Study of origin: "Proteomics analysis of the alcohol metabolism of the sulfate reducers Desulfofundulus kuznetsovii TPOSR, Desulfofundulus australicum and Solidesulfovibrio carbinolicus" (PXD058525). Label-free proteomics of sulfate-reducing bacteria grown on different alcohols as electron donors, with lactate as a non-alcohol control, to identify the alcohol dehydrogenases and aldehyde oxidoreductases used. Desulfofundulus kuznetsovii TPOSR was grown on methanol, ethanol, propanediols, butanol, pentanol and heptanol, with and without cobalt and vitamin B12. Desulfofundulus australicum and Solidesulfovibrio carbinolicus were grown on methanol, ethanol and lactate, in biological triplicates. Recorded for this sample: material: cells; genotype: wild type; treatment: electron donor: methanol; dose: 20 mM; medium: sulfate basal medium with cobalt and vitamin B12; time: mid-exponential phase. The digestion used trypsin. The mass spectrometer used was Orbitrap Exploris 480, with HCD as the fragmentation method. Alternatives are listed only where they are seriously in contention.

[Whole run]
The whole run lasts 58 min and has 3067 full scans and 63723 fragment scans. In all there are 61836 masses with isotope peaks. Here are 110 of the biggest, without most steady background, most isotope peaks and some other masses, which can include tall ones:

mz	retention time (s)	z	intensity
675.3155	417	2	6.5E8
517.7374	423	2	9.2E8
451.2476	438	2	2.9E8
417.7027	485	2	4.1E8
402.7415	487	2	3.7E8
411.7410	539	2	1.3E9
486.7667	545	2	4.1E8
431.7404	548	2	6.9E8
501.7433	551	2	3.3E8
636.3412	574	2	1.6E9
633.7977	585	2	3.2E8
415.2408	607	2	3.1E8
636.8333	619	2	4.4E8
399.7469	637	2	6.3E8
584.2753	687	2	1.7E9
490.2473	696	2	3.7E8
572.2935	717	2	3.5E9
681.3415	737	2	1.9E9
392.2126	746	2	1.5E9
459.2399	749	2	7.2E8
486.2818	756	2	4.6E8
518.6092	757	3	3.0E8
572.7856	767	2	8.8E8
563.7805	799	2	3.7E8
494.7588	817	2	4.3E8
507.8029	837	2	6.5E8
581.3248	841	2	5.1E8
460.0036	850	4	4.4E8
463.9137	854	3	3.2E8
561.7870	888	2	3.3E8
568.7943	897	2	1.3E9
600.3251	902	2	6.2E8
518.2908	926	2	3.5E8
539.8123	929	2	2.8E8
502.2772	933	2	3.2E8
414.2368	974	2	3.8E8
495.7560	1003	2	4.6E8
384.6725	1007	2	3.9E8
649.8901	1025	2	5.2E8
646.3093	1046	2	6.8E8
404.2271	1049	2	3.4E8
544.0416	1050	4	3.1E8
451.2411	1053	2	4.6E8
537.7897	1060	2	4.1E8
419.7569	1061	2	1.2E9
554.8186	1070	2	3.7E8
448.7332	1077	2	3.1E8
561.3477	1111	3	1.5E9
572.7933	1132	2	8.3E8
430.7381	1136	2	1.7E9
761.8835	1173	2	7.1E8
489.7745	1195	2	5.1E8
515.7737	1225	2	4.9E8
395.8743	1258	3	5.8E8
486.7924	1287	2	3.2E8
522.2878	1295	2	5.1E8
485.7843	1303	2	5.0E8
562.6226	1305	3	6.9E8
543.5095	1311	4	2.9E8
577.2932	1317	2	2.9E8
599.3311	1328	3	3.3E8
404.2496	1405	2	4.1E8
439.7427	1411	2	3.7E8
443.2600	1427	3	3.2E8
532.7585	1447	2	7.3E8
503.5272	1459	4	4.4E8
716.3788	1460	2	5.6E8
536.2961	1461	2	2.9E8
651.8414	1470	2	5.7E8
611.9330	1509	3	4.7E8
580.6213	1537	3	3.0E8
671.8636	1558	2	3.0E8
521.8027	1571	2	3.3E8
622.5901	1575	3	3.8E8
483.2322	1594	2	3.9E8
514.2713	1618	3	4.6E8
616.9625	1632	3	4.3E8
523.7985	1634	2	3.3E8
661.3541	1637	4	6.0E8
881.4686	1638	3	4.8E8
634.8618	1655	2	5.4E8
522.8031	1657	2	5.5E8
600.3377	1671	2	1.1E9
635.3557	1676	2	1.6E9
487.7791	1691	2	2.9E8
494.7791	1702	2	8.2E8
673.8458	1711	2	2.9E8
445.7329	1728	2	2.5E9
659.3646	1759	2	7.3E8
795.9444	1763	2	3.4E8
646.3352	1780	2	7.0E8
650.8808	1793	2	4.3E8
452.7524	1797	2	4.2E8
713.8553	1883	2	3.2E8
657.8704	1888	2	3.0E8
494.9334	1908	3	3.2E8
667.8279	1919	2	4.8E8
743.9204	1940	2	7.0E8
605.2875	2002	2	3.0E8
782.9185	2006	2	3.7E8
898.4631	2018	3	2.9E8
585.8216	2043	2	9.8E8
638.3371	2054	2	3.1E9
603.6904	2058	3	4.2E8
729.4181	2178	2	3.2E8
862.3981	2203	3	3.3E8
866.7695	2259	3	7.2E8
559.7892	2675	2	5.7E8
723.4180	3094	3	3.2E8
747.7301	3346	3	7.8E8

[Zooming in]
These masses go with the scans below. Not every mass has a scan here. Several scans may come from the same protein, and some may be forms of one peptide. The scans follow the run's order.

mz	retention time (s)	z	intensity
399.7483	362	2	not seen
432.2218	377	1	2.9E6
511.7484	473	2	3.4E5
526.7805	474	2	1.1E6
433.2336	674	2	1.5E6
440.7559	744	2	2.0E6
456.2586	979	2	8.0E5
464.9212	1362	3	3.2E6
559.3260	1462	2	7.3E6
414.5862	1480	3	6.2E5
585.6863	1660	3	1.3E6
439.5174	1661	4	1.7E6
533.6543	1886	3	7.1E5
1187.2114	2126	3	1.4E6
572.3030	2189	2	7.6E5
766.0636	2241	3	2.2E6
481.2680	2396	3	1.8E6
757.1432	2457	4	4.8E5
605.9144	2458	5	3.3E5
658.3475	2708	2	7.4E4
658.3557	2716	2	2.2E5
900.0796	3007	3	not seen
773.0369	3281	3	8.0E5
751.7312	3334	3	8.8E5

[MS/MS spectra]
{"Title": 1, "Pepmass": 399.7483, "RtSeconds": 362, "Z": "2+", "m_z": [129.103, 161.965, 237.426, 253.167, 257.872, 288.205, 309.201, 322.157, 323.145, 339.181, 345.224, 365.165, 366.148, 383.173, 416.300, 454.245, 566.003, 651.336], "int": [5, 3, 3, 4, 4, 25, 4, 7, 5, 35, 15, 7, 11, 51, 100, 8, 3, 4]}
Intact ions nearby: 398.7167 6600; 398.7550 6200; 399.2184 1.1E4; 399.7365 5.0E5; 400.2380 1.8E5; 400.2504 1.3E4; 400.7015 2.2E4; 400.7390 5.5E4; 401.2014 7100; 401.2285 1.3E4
Leading candidate: unknown

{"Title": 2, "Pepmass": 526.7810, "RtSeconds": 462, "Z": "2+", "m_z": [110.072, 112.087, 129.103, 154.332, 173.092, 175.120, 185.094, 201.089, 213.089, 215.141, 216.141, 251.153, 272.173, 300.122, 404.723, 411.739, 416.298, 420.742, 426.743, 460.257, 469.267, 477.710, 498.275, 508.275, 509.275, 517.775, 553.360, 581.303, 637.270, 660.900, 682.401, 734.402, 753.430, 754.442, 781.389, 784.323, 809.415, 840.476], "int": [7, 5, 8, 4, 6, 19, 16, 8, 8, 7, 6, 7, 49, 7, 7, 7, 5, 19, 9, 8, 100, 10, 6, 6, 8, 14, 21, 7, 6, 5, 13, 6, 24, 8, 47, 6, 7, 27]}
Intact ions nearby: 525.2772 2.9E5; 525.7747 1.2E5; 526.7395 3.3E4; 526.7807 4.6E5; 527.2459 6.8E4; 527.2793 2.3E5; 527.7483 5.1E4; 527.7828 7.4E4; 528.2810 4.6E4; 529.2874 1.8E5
Leading candidate: DPSAEHLKR (0.99)
Source protein: diguanylate cyclase (C3Y92_13185, A0A4P6HVH0, Solidesulfovibrio carbinolicus)
Assignments: 110.072: imm H, 112.087: imm R-17, 173.092: int(AE-28), 175.120: y1, 185.094: a2, 201.089: int(AE), 213.089: b2, 251.153: int(HL), 300.122: b3, 411.739: y7-18^2+, 416.298: y3, 420.742: y7^2+, 460.257: y8-18^2+, 469.267: y8^2+, 517.775: parent-18^2+, 553.360: y4, 637.270: b6, 682.401: y5, 753.430: y6, 840.476: y7

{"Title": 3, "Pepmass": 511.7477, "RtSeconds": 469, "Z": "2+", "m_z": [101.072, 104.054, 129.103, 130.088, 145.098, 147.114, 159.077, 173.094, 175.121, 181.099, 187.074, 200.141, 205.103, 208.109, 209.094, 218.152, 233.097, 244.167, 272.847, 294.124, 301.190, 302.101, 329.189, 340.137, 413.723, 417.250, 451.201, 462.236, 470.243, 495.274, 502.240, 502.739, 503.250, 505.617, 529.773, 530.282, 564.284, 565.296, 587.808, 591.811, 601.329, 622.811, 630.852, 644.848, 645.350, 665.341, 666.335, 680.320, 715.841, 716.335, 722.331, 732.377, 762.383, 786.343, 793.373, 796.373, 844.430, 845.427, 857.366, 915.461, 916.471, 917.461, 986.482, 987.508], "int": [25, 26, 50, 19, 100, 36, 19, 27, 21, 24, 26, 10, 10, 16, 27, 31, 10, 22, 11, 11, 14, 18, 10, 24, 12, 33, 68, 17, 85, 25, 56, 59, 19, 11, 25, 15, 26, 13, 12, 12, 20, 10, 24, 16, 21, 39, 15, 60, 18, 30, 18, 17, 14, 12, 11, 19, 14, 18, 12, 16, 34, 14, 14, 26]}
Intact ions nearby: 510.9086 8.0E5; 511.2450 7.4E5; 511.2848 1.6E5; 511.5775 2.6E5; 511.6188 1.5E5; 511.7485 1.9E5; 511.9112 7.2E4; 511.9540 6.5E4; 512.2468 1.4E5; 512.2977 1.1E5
Leading candidate: no reliable match

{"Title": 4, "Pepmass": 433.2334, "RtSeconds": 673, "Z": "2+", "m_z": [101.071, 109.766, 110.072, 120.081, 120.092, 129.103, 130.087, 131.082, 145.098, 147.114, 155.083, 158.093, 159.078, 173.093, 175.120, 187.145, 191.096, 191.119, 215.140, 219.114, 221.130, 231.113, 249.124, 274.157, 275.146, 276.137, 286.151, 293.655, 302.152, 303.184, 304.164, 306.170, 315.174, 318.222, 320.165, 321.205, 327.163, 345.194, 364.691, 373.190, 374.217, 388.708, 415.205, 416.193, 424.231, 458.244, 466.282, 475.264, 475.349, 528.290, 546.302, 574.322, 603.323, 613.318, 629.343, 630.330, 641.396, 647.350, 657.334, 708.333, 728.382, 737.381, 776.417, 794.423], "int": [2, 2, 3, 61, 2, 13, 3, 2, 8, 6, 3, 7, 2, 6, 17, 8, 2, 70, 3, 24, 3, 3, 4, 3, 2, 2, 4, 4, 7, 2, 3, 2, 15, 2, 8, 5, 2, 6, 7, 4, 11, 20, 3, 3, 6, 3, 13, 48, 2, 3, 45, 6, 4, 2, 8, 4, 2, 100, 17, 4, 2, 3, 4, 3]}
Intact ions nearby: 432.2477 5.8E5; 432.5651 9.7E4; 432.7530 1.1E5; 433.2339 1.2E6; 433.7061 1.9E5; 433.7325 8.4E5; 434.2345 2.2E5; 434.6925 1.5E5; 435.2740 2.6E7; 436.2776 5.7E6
Leading candidate: AFTATAQR (0.99)
Source protein: Histidine kinase (C3Y92_18745, A0A4P6HPE6, Solidesulfovibrio carbinolicus)
Assignments: 101.071: imm Q, 120.081: imm F, 145.098: int(TA-28), 155.083: int(TA-18), 158.093: y1-17, 173.093: int(TA), 175.120: y1, 191.119: a2, 219.114: b2, 221.130: int(FT-28), 231.113: int(FT-18), 249.124: int(FT), 286.151: y2-17, 302.152: b3-18, 315.174: y6-18^2+, 320.165: b3, 373.190: b4-18, 374.217: y3, 388.708: y7-18^2+, 424.231: parent-18^2+, 475.264: y4, 528.290: y5-18, 546.302: y5, 629.343: y6-18, 630.330: y6-17, 647.350: y6, 776.417: y7-18, 794.423: y7

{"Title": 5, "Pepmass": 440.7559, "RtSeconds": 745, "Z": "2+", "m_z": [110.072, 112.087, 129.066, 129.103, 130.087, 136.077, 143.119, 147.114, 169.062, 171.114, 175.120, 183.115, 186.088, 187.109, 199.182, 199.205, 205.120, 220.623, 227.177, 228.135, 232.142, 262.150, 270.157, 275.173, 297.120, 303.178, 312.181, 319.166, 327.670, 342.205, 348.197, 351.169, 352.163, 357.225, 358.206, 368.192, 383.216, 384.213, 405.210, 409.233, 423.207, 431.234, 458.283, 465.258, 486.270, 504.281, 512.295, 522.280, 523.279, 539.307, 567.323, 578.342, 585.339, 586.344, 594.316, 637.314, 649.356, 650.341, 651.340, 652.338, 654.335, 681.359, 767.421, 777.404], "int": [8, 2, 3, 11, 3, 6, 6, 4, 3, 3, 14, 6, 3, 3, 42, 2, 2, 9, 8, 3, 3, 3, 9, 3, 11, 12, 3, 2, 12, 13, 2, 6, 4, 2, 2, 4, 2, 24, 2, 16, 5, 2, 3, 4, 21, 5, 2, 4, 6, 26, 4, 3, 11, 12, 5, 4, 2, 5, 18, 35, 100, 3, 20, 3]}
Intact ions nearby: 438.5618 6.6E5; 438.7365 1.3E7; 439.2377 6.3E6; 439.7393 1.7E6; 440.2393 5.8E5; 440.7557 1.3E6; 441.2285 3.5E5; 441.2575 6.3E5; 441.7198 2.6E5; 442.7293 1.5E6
Leading candidate: IIDVHAGR (0.99)
Source protein: diguanylate cyclase (C3Y92_13185, A0A4P6HVH0, Solidesulfovibrio carbinolicus)
Assignments: 110.072: imm H, 112.087: imm R-17, 129.066: int(AG), 175.120: y1, 199.182: a2, 220.623: y4^2+, 227.177: b2, 232.142: y2, 270.157: y5^2+, 303.178: y3, 327.670: y6^2+, 342.205: b3, 352.163: int(DVH), 384.213: y7^2+, 423.207: y4-17, 522.280: y5-17, 539.307: y5, 637.314: y6-17, 654.335: y6, 767.421: y7

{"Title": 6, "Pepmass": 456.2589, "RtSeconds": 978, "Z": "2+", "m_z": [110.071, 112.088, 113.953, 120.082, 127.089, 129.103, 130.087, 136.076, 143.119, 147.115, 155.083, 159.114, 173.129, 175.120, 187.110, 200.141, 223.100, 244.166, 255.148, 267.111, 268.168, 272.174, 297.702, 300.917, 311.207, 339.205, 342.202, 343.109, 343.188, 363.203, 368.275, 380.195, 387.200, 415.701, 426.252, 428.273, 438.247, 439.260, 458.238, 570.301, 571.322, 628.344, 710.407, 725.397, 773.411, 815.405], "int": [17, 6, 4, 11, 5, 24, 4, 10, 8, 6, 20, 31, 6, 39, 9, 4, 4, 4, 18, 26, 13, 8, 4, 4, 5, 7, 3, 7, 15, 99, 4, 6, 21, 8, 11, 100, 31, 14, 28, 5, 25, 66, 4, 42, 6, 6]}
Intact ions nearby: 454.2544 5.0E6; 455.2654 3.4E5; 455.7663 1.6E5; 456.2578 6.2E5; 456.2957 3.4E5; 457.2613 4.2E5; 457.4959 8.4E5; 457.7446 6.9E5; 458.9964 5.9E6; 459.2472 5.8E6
Leading candidate: SVPGLAPDR (0.90)
Source protein: Histidine kinase (C3Y92_18745, A0A4P6HPE6, Solidesulfovibrio carbinolicus)
Assignments: 112.088: imm R-17, 127.089: int(PG-28), 155.083: int(PG), 159.114: a2, 175.120: y1, 187.110: b2, 268.168: int(PGL), 339.205: int(PGLA), 363.203: y7^2+, 387.200: y3, 458.238: y4, 571.322: y5, 628.344: y6, 725.397: y7

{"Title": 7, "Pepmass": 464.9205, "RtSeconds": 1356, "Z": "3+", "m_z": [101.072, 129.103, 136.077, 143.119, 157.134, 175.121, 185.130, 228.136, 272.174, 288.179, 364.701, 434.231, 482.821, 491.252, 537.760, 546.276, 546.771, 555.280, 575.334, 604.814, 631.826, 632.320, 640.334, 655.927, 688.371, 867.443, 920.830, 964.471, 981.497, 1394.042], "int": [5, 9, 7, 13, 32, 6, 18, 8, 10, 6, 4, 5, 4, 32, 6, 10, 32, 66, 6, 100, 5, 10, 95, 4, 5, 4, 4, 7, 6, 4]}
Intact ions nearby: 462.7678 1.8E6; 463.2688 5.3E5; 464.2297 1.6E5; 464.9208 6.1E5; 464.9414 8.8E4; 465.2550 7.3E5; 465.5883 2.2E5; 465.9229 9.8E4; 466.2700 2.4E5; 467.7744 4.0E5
Leading candidate: LAVQNYEFRPR (0.99)
Source protein: diguanylate cyclase (C3Y92_13185, A0A4P6HVH0, Solidesulfovibrio carbinolicus)
Assignments: 101.072: imm Q, 136.077: imm Y, 157.134: a2, 175.121: y1, 185.130: b2, 228.136: int(VQ), 272.174: y2, 288.179: y4^2+, 434.231: y6^2+, 491.252: y7^2+, 546.276: y8-18^2+, 546.771: y8-17^2+, 555.280: y8^2+, 604.814: y9^2+, 631.826: y10-17^2+, 640.334: y10^2+, 867.443: y6, 964.471: y7-17, 981.497: y7

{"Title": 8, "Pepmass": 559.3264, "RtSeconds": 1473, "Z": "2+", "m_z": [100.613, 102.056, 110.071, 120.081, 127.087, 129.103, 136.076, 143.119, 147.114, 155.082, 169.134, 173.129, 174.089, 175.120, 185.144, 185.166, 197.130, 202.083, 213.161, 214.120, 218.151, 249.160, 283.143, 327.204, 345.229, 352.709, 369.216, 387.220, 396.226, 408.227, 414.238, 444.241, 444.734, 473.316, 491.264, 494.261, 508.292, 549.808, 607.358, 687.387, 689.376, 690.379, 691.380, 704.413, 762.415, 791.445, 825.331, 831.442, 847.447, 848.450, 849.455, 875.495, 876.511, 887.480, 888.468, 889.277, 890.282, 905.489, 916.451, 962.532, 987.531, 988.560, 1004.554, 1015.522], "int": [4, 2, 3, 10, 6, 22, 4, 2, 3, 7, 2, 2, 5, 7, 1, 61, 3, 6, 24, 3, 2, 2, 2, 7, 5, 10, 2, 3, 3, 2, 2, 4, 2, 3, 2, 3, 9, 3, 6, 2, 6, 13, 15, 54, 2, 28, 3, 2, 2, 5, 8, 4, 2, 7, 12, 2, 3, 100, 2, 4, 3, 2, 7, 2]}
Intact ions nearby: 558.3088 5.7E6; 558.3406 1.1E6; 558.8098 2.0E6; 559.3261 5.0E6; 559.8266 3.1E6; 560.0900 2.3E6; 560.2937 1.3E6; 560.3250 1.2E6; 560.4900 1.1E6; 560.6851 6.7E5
Leading candidate: LVNSPVYGLR (0.99)
Source protein: Histidine kinase (C3Y92_18745, A0A4P6HPE6, Solidesulfovibrio carbinolicus)
Assignments: 136.076: imm Y, 169.134: int(PV-28), 174.089: int(NS-28), 175.120: y1, 185.166: a2, 197.130: int(PV), 202.083: int(NS), 213.161: b2, 214.120: int(VN), 327.204: b3, 345.229: y3, 352.709: y6^2+, 387.220: y7-18^2+, 396.226: y7^2+, 414.238: b4, 444.241: y8-18^2+, 444.734: y8-17^2+, 491.264: y4-17, 494.261: b5-17, 508.292: y4, 607.358: y5, 687.387: y6-17, 704.413: y6, 791.445: y7, 887.480: y8-18, 888.468: y8-17, 905.489: y8, 987.531: y9-17, 1004.554: y9

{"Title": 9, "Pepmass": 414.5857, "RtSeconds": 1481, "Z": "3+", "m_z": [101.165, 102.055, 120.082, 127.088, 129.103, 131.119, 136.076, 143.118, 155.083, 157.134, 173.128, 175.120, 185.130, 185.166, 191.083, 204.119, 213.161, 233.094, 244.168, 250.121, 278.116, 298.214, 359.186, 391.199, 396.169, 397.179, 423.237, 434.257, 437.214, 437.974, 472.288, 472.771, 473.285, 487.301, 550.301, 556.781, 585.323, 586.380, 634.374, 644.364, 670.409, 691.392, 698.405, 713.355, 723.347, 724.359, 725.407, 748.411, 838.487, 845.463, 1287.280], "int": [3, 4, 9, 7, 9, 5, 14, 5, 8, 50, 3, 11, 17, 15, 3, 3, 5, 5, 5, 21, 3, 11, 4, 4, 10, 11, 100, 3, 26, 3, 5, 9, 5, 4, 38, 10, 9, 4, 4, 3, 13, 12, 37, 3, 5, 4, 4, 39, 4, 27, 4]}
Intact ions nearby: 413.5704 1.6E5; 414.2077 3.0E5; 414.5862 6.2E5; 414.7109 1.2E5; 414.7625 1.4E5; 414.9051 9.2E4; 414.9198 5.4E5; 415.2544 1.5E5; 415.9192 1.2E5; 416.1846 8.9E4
Leading candidate: ALLVPGGFSRPK (0.99)
Source protein: Biotin--protein ligase (C3Y92_00630, A0A4V0YQC5, Solidesulfovibrio carbinolicus)
Assignments: 120.082: imm F, 127.088: int(PG-28), 129.103: y1-18, 155.083: int(PG), 157.134: a2, 185.130: b2, 185.166: int(LV-28), 213.161: int(LV), 244.168: y2, 298.214: b3, 423.237: y8^2+, 472.771: y9^2+, 487.301: y4, 634.374: y5, 691.392: y6, 748.411: y7, 845.463: y8

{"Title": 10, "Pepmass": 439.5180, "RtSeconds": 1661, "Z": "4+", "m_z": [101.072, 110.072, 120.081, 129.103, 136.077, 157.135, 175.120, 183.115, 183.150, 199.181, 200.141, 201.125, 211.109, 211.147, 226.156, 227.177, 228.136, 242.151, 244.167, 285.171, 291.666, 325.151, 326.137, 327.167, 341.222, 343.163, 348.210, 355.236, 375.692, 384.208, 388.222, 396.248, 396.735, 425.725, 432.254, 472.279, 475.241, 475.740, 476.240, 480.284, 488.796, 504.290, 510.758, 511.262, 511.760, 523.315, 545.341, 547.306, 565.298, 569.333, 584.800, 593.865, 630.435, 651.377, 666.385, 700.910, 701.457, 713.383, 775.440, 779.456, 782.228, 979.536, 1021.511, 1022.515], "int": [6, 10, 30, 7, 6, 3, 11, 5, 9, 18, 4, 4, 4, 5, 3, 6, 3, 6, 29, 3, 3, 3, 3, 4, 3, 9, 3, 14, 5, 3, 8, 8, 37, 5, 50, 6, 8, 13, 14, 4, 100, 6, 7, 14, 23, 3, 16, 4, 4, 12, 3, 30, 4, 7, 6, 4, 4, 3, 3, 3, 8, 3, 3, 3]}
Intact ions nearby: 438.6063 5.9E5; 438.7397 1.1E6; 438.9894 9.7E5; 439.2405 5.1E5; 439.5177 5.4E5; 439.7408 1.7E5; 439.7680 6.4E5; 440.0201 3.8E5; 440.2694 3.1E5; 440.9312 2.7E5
Leading candidate: IIQVDPLLAPLHNRR (0.99)
Source protein: diguanylate cyclase (C3Y92_13185, A0A4P6HVH0, Solidesulfovibrio carbinolicus)
Assignments: 101.072: imm Q, 110.072: imm H, 175.120: y1, 183.150: int(PL-28), 199.181: a2, 200.141: int(QV-28), 211.147: int(PL), 227.177: b2, 228.136: int(QV), 242.151: int(IQ), 291.666: y4^2+, 341.222: int(IQV), 343.163: int(QVD), 348.210: y5^2+, 355.236: b3, 388.222: y6-17^2+, 396.248: y10^3+, 396.735: y6^2+, 432.254: y7^2+, 480.284: y8-17^2+, 488.796: y8^2+, 545.341: y9^2+, 565.298: y4-17, 569.333: b5, 593.865: y10^2+, 651.377: y11^2+, 666.385: b6, 700.910: y12^2+, 775.440: y6-17

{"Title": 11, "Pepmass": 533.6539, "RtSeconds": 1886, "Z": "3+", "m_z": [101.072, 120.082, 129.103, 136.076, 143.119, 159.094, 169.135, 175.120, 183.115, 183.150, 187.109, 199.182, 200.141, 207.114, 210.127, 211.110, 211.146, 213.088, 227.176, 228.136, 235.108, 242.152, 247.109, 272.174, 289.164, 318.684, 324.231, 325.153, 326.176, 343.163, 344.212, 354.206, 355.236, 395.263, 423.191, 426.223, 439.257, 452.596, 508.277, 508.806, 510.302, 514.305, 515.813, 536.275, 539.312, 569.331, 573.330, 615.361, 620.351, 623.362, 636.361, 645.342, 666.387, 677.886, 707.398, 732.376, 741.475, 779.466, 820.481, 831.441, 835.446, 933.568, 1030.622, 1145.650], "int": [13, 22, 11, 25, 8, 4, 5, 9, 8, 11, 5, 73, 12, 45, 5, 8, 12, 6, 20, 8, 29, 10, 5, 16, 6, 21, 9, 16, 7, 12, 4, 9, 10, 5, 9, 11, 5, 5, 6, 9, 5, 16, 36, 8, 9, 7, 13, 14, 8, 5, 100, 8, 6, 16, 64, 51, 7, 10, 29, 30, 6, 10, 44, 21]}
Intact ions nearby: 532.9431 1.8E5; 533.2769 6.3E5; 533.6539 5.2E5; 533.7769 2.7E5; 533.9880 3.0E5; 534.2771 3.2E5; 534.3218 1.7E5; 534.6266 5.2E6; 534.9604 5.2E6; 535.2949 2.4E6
Against scan 10, the neutral mass is about 156.10 Da lighter. Recurring here: scan 10's b2, b3, b5, b6 and y1. Shifted by that mass, divided by the ion's charge: scan 10's y6^2+ to 318.684 (y5^2+ here), y7^2+ to 354.206 (y6^2+ here), y10^2+ to 515.813 (y9^2+ here), y11^2+ to 573.330 (y10^2+ here).
Leading candidate: IIQVDPLLAPLHNR (0.99)
Source protein: diguanylate cyclase (C3Y92_13185, A0A4P6HVH0, Solidesulfovibrio carbinolicus)
Assignments: 101.072: imm Q, 175.120: y1, 183.150: int(PL-28), 199.182: a2, 200.141: int(QV-28), 211.146: int(PL), 213.088: int(DP), 227.176: b2, 228.136: int(QV), 242.152: int(IQ), 289.164: y2, 318.684: y5^2+, 324.231: int(PLL), 326.176: int(DPL), 343.163: int(QVD), 354.206: y6^2+, 355.236: b3, 426.223: y3, 439.257: int(DPLL), 515.813: y9^2+, 539.312: y4, 569.331: b5, 573.330: y10^2+, 636.361: y5, 666.387: b6, 677.886: y12-18^2+, 707.398: y6, 779.466: b7, 820.481: y7, 933.568: y8, 1030.622: y9, 1145.650: y10

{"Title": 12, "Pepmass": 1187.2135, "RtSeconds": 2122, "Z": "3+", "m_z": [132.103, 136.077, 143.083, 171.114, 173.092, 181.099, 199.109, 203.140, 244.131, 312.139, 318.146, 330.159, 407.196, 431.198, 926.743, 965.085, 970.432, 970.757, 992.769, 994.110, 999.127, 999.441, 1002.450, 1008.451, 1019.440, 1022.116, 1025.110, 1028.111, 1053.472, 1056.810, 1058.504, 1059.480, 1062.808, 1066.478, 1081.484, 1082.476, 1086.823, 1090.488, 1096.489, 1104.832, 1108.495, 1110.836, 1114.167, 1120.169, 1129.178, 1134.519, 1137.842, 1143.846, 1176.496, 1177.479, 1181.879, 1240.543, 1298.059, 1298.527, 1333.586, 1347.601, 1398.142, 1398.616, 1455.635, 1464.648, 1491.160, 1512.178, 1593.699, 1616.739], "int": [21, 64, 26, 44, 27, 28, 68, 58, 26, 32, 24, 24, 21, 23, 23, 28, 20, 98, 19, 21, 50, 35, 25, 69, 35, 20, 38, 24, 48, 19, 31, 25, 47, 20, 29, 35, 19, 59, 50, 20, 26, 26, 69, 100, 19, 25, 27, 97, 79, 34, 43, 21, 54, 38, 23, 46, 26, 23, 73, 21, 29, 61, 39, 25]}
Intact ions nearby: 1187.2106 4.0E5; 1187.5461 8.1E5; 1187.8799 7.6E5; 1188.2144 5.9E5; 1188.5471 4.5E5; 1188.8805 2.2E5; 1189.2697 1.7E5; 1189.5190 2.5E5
Leading candidate: unidentified

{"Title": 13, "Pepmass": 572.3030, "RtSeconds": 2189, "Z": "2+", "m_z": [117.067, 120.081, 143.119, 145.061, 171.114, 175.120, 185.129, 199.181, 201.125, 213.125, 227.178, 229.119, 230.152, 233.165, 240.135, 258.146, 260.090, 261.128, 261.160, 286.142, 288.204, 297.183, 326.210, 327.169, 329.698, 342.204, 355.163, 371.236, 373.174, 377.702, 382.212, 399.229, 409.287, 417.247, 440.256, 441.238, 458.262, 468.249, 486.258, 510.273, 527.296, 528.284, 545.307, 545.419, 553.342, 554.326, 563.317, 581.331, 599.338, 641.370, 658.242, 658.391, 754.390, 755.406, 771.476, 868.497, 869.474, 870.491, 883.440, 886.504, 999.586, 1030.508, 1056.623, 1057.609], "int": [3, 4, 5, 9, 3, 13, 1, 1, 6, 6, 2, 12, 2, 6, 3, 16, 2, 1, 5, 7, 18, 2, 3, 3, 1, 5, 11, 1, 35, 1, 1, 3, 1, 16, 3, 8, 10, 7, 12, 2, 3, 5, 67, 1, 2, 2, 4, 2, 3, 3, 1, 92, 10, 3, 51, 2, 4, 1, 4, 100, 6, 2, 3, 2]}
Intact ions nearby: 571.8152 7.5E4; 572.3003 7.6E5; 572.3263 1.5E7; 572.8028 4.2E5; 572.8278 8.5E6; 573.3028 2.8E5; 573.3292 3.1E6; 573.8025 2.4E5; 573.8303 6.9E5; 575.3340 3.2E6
Leading candidate: IFEPFFSTR (0.45)
Source protein: histidine kinase (C3Y92_02660, A0A4P6HM86, Solidesulfovibrio carbinolicus), if the peptide is right
Assignments: 120.081: imm F, 175.120: y1, 233.165: a2, 261.160: b2, 377.702: y6^2+, 510.273: y4, 754.390: y6, 883.440: y7, 1030.508: y8
Likely interfering peptide: SGLDLLQEIR [z=2] - 145.061: b2, 258.146: b3, 288.204: y2, 373.174: b4, 417.247: y3, 486.258: b5, 545.307: y4, 658.391: y5, 771.476: y6, 886.504: y7, 999.586: y8

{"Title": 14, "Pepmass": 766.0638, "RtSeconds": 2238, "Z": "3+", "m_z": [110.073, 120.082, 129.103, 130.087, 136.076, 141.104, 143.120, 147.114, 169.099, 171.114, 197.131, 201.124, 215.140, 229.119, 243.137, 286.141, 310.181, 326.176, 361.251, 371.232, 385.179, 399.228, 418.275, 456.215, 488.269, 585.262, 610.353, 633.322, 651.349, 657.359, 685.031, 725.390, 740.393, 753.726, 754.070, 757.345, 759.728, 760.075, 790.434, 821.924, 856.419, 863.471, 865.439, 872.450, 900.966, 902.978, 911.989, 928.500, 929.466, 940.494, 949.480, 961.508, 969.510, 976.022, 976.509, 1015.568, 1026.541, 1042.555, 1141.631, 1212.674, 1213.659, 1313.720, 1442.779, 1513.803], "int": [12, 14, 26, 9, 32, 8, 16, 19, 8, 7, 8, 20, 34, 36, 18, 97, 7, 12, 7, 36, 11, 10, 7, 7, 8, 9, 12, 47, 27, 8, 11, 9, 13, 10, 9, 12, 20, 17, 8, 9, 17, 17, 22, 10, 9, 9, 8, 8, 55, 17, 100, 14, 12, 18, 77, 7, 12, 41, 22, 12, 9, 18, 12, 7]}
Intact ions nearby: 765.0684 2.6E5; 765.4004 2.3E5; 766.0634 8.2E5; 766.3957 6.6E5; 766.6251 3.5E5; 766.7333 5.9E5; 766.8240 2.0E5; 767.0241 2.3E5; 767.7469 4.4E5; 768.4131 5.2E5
Leading candidate: VEGLPASEAETAVLGFDHAAVGR (0.99)
Source protein: Histidine kinase (C3Y92_18745, A0A4P6HPE6, Solidesulfovibrio carbinolicus)
Assignments: 110.073: imm H, 120.082: imm F, 141.104: int(PA-28), 143.120: int(GL-28), 169.099: int(PA), 171.114: int(GL), 201.124: a2, 229.119: b2, 286.141: b3, 371.232: a4, 385.179: int(PASE), 399.228: b4, 456.215: int(PASEA), 585.262: int(PASEAE), 610.353: y6, 657.359: y13^2+, 725.390: y7, 760.075: parent-18^3+, 821.924: y16^2+, 856.419: y17-18^2+, 865.439: y17^2+, 872.450: y8, 900.966: y18^2+, 929.466: y9, 940.494: y19-18^2+, 949.480: y19^2+, 1042.555: y10, 1141.631: y11, 1212.674: y12, 1313.720: y13, 1442.779: y14, 1513.803: y15

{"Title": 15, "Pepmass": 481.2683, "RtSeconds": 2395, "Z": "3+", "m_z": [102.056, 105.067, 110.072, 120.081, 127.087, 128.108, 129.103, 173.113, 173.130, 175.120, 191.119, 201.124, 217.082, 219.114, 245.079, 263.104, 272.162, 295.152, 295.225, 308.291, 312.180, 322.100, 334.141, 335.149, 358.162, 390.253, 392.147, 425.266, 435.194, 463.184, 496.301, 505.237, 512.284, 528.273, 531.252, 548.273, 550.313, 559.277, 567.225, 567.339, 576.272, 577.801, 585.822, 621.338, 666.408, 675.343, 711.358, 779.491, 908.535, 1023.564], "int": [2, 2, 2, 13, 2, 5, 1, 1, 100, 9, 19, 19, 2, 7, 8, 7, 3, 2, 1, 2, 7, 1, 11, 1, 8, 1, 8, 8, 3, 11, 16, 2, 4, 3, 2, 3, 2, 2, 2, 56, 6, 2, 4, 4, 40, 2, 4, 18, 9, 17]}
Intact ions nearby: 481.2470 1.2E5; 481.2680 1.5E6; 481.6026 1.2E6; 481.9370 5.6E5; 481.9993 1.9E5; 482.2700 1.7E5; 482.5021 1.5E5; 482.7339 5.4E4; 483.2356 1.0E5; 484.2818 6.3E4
Leading candidate: SIAFDELVAALHR (0.99)
Source protein: histidine kinase (C3Y92_02660, A0A4P6HM86, Solidesulfovibrio carbinolicus)
Assignments: 102.056: imm E, 110.072: imm H, 120.081: imm F, 173.130: a2, 175.120: y1, 191.119: int(AF-28), 201.124: b2, 217.082: int(DE-28), 219.114: int(AF), 245.079: int(DE), 263.104: int(FD), 272.162: b3, 295.152: y2-17, 312.180: y2, 334.141: int(AFD), 358.162: int(DEL), 390.253: y7^2+, 392.147: int(FDE), 425.266: y3, 463.184: int(AFDE), 496.301: y4, 512.284: y9^2+, 550.313: y5-17, 567.339: y5, 585.822: y10^2+, 621.338: y11^2+, 666.408: y6, 779.491: y7, 908.535: y8, 1023.564: y9

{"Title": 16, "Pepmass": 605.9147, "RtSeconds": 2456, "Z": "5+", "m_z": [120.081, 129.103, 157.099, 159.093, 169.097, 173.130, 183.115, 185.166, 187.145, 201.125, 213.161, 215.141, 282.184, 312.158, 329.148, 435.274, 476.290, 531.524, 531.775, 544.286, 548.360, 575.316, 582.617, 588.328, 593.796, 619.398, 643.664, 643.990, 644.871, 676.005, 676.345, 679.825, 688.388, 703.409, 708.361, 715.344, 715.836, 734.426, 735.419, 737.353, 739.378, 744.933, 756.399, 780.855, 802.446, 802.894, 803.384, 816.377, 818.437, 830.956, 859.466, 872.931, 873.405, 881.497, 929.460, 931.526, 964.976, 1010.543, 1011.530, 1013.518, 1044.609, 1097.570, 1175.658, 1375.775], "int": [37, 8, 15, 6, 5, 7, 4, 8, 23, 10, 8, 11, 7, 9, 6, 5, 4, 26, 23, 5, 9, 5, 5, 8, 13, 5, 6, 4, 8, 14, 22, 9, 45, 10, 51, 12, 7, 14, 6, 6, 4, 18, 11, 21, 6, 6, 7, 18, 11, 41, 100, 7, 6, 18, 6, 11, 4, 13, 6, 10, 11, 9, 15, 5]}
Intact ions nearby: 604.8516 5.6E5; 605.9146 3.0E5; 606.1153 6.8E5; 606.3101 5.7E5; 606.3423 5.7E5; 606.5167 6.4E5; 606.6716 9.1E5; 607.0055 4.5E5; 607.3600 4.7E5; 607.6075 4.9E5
Leading candidate: TLLAGWNFPPALIAMAGDHHRPDGAPGSR (0.90)
Source protein: Histidine kinase (C3Y92_18745, A0A4P6HPE6, Solidesulfovibrio carbinolicus)
Assignments: 120.081: imm F, 159.093: imm W, 187.145: a2, 215.141: b2, 282.184: int(PAL), 544.286: y6, 593.796: y11^2+, 643.664: y19^3+, 676.005: y20^3+, 676.345: y20^3+ 13C, 679.825: y13^2+, 708.361: y21^3+, 715.344: y14^2+, 739.378: b7-17, 756.399: b7, 780.855: y15^2+, 816.377: y16^2+, 872.931: y17^2+, 929.460: y18^2+, 964.976: y19^2+, 1013.518: y20^2+, 1097.570: b10
Likely interfering peptide: VGGDISIMLLDKASLER [z=3] - 157.099: b2, 329.148: b4, 575.316: y5, 703.409: y6, 818.437: y7, 931.526: y8, 1044.609: y9, 1375.775: y12

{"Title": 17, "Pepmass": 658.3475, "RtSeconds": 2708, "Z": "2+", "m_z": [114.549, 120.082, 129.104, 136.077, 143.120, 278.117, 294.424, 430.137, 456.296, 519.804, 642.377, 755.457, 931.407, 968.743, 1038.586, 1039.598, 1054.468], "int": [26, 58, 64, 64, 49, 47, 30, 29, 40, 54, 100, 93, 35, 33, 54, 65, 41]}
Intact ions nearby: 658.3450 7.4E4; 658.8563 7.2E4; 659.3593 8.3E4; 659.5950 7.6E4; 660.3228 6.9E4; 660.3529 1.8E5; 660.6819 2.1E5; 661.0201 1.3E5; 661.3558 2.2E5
Leading candidate: YNPWIWPLAR (0.90)
Source protein: Phospholipase (C3Y92_06970, A0A4P6HM12, Solidesulfovibrio carbinolicus)
Assignments: 136.077: imm Y, 278.117: b2, 456.296: y4, 519.804: y8^2+, 642.377: y5, 755.457: y6, 1038.586: y8, 1039.598: y8 13C

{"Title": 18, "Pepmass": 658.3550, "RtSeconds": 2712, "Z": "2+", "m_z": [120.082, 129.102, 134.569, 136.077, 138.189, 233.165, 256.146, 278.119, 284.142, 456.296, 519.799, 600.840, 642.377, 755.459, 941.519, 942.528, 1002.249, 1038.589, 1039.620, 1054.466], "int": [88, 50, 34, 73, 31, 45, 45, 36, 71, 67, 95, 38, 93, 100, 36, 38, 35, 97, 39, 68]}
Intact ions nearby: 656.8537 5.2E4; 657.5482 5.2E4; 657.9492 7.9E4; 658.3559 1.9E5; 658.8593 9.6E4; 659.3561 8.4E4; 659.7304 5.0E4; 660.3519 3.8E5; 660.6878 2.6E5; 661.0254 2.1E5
Same precursor as scan 17 and at about the same time. Recurring here: scan 17's b2, y4, y5, y6, y8 and y8^2+.
Leading candidate: YNPWIWPLAR (0.99)
Source protein: Phospholipase (C3Y92_06970, A0A4P6HM12, Solidesulfovibrio carbinolicus)
Assignments: 136.077: imm Y, 256.146: int(PW-28), 278.119: b2, 284.142: int(PW), 456.296: y4, 519.799: y8^2+, 642.377: y5, 755.459: y6, 1038.589: y8

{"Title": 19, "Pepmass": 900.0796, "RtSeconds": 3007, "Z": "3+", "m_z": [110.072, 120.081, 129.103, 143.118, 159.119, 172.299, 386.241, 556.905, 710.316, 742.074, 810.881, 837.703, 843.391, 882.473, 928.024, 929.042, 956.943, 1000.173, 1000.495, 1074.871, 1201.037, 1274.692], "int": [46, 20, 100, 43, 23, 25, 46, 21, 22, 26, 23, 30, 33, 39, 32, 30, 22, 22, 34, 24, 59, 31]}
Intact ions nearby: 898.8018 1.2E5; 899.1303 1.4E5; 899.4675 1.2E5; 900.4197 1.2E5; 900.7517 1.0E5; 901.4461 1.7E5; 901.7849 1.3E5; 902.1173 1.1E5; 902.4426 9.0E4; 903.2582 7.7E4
Leading candidate: unknown

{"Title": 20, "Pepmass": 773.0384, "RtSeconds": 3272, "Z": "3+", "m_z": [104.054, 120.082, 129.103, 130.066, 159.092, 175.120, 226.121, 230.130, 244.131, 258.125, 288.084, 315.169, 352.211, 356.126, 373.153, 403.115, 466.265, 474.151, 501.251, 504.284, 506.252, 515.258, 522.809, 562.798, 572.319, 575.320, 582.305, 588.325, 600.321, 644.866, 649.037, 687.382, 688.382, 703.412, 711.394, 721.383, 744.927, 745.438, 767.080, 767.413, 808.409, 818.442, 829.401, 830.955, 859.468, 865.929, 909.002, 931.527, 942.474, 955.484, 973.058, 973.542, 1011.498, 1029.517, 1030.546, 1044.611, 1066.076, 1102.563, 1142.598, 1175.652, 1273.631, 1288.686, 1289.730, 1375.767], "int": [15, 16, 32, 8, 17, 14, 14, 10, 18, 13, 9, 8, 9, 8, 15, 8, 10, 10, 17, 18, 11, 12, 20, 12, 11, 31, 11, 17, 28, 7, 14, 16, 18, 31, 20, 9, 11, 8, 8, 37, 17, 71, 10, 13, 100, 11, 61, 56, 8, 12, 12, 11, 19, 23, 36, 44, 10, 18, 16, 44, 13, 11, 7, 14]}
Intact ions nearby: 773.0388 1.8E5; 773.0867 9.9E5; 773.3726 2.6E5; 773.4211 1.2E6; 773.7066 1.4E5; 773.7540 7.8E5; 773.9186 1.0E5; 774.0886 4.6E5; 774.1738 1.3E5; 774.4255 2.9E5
Leading candidate: DGDDAIAEIESVFFSGPTGRPH (0.90)
Source protein: Histidine kinase (C3Y92_18745, A0A4P6HPE6, Solidesulfovibrio carbinolicus)
Assignments: 120.082: imm F, 288.084: b3, 403.115: b4, 466.265: y4, 474.151: b5, 721.383: y7, 808.409: y8, 865.929: y16^2+, 955.484: y9, 1102.563: y10
Likely interfering peptide: WADKVGGDISIMLLDKASLER [z=3] - 175.120: y1, 258.125: b2, 373.153: b3, 501.251: b4, 504.284: y4, 575.320: y5, 600.321: b5, 703.412: y6, 818.442: y7, 931.527: y8, 942.474: b9, 1029.517: b10, 1044.611: y9, 1142.598: b11, 1175.652: y10, 1273.631: b12, 1375.767: y12

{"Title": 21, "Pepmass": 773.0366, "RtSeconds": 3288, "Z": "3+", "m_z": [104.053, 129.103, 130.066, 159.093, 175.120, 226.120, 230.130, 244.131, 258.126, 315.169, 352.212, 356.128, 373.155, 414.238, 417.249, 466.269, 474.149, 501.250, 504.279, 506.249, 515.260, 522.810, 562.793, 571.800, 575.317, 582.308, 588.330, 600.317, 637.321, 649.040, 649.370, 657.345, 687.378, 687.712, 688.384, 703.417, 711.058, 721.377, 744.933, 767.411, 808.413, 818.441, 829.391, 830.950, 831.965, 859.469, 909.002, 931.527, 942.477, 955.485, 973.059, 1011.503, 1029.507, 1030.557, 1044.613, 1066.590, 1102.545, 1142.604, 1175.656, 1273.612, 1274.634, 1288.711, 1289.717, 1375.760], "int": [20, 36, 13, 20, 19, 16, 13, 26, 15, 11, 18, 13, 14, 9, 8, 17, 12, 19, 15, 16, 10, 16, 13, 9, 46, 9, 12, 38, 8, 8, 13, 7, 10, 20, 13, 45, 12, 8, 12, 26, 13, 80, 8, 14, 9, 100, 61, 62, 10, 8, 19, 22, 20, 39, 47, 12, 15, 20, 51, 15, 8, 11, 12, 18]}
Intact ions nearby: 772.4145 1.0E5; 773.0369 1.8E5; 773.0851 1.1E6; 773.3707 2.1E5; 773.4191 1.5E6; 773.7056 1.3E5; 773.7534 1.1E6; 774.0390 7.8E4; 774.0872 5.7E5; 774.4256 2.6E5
The same precursor as scan 20 and at about the same time. Shared peaks include scan 20's b5, y7, y8, y9 and y10.
Leading candidate: DGDDAIAEIESVFFSGPTGRPH (0.60)
Source protein: Histidine kinase (C3Y92_18745, A0A4P6HPE6, Solidesulfovibrio carbinolicus), if the peptide is right
Assignments: 474.149: b5, 721.377: y7, 808.413: y8, 955.485: y9, 1102.545: y10
Likely interfering peptide: WADKVGGDISIMLLDKASLER [z=3] - 175.120: y1, 258.126: b2, 373.155: b3, 417.249: y3, 501.250: b4, 504.279: y4, 575.317: y5, 600.317: b5, 703.417: y6, 818.441: y7, 829.391: b8, 931.527: y8, 942.477: b9, 1029.507: b10, 1044.613: y9, 1175.656: y10, 1375.760: y12

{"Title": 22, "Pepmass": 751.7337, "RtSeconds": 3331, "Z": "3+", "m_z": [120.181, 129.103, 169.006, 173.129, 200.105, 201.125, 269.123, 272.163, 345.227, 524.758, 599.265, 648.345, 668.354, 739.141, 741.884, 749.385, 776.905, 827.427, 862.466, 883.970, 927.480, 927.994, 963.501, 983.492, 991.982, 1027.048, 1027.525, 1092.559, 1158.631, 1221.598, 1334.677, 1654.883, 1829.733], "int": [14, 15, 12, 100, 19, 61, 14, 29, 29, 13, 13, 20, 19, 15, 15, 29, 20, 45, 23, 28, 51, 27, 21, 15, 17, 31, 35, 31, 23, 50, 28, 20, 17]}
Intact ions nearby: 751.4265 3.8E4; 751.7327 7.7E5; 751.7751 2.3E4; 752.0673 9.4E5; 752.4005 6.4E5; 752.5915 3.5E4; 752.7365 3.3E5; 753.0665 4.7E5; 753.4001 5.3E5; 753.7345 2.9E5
Leading candidate: SLAQSITAFLEETLTSEKER (0.99)
Source protein: diguanylate cyclase (C3Y92_13185, A0A4P6HVH0, Solidesulfovibrio carbinolicus)
Assignments: 173.129: a2, 200.105: int(AQ), 201.125: b2, 272.163: b3, 648.345: y5, 749.385: y6, 776.905: y13^2+, 827.427: y14^2+, 862.466: y7, 883.970: y15^2+, 927.480: y16^2+, 963.501: y8, 1027.048: y18^2+, 1092.559: y9, 1221.598: y10, 1334.677: y11

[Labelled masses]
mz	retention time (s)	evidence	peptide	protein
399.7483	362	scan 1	unlabelled	-
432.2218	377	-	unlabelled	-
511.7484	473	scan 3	unlabelled	-
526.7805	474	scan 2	DPSAEHLKR	diguanylate cyclase (A0A4P6HVH0)
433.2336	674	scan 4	AFTATAQR	Histidine kinase (A0A4P6HPE6)
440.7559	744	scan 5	IIDVHAGR	diguanylate cyclase (A0A4P6HVH0)
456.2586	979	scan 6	SVPGLAPDR	Histidine kinase (A0A4P6HPE6)
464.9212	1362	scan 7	LAVQNYEFRPR	diguanylate cyclase (A0A4P6HVH0)
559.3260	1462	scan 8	LVNSPVYGLR	Histidine kinase (A0A4P6HPE6)
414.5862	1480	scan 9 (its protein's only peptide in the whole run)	ALLVPGGFSRPK	Biotin--protein ligase (A0A4V0YQC5) (rests on one peptide)
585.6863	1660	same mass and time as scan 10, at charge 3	IIQVDPLLAPLHNRR	diguanylate cyclase (A0A4P6HVH0)
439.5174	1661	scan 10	IIQVDPLLAPLHNRR	diguanylate cyclase (A0A4P6HVH0)
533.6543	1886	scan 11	IIQVDPLLAPLHNR	diguanylate cyclase (A0A4P6HVH0)
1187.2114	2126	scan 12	unlabelled	-
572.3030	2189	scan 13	IFEPFFSTR (only a guess)	histidine kinase (A0A4P6HM86), if the peptide is right
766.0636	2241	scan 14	VEGLPASEAETAVLGFDHAAVGR	Histidine kinase (A0A4P6HPE6)
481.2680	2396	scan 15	SIAFDELVAALHR	histidine kinase (A0A4P6HM86)
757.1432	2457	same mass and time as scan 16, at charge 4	TLLAGWNFPPALIAMAGDHHRPDGAPGSR	Histidine kinase (A0A4P6HPE6)
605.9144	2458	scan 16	TLLAGWNFPPALIAMAGDHHRPDGAPGSR	Histidine kinase (A0A4P6HPE6)
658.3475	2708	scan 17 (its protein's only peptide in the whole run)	YNPWIWPLAR	Phospholipase (A0A4P6HM12) (rests on one peptide)
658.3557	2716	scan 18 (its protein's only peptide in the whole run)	YNPWIWPLAR	Phospholipase (A0A4P6HM12) (rests on one peptide)
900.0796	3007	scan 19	unlabelled	-
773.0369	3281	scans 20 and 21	DGDDAIAEIESVFFSGPTGRPH	Histidine kinase (A0A4P6HPE6)
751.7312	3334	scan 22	SLAQSITAFLEETLTSEKER	diguanylate cyclase (A0A4P6HVH0)

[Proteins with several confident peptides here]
- Scans 2, 5, 7, 10, 11 and 22: 6 peptides of diguanylate cyclase (C3Y92_13185, A0A4P6HVH0, Solidesulfovibrio carbinolicus). These scans cover residues 67-75, 106-125, 181-195, 248-255 and 288-298 of its 355 residues.
- Scans 4, 6, 8, 14, 16 and 20: 6 peptides of Histidine kinase (C3Y92_18745, A0A4P6HPE6, Solidesulfovibrio carbinolicus). These scans cover residues 66-73, 191-200, 261-269, 301-352 and 401-422 of its 422 residues. Scan 21 may belong here too.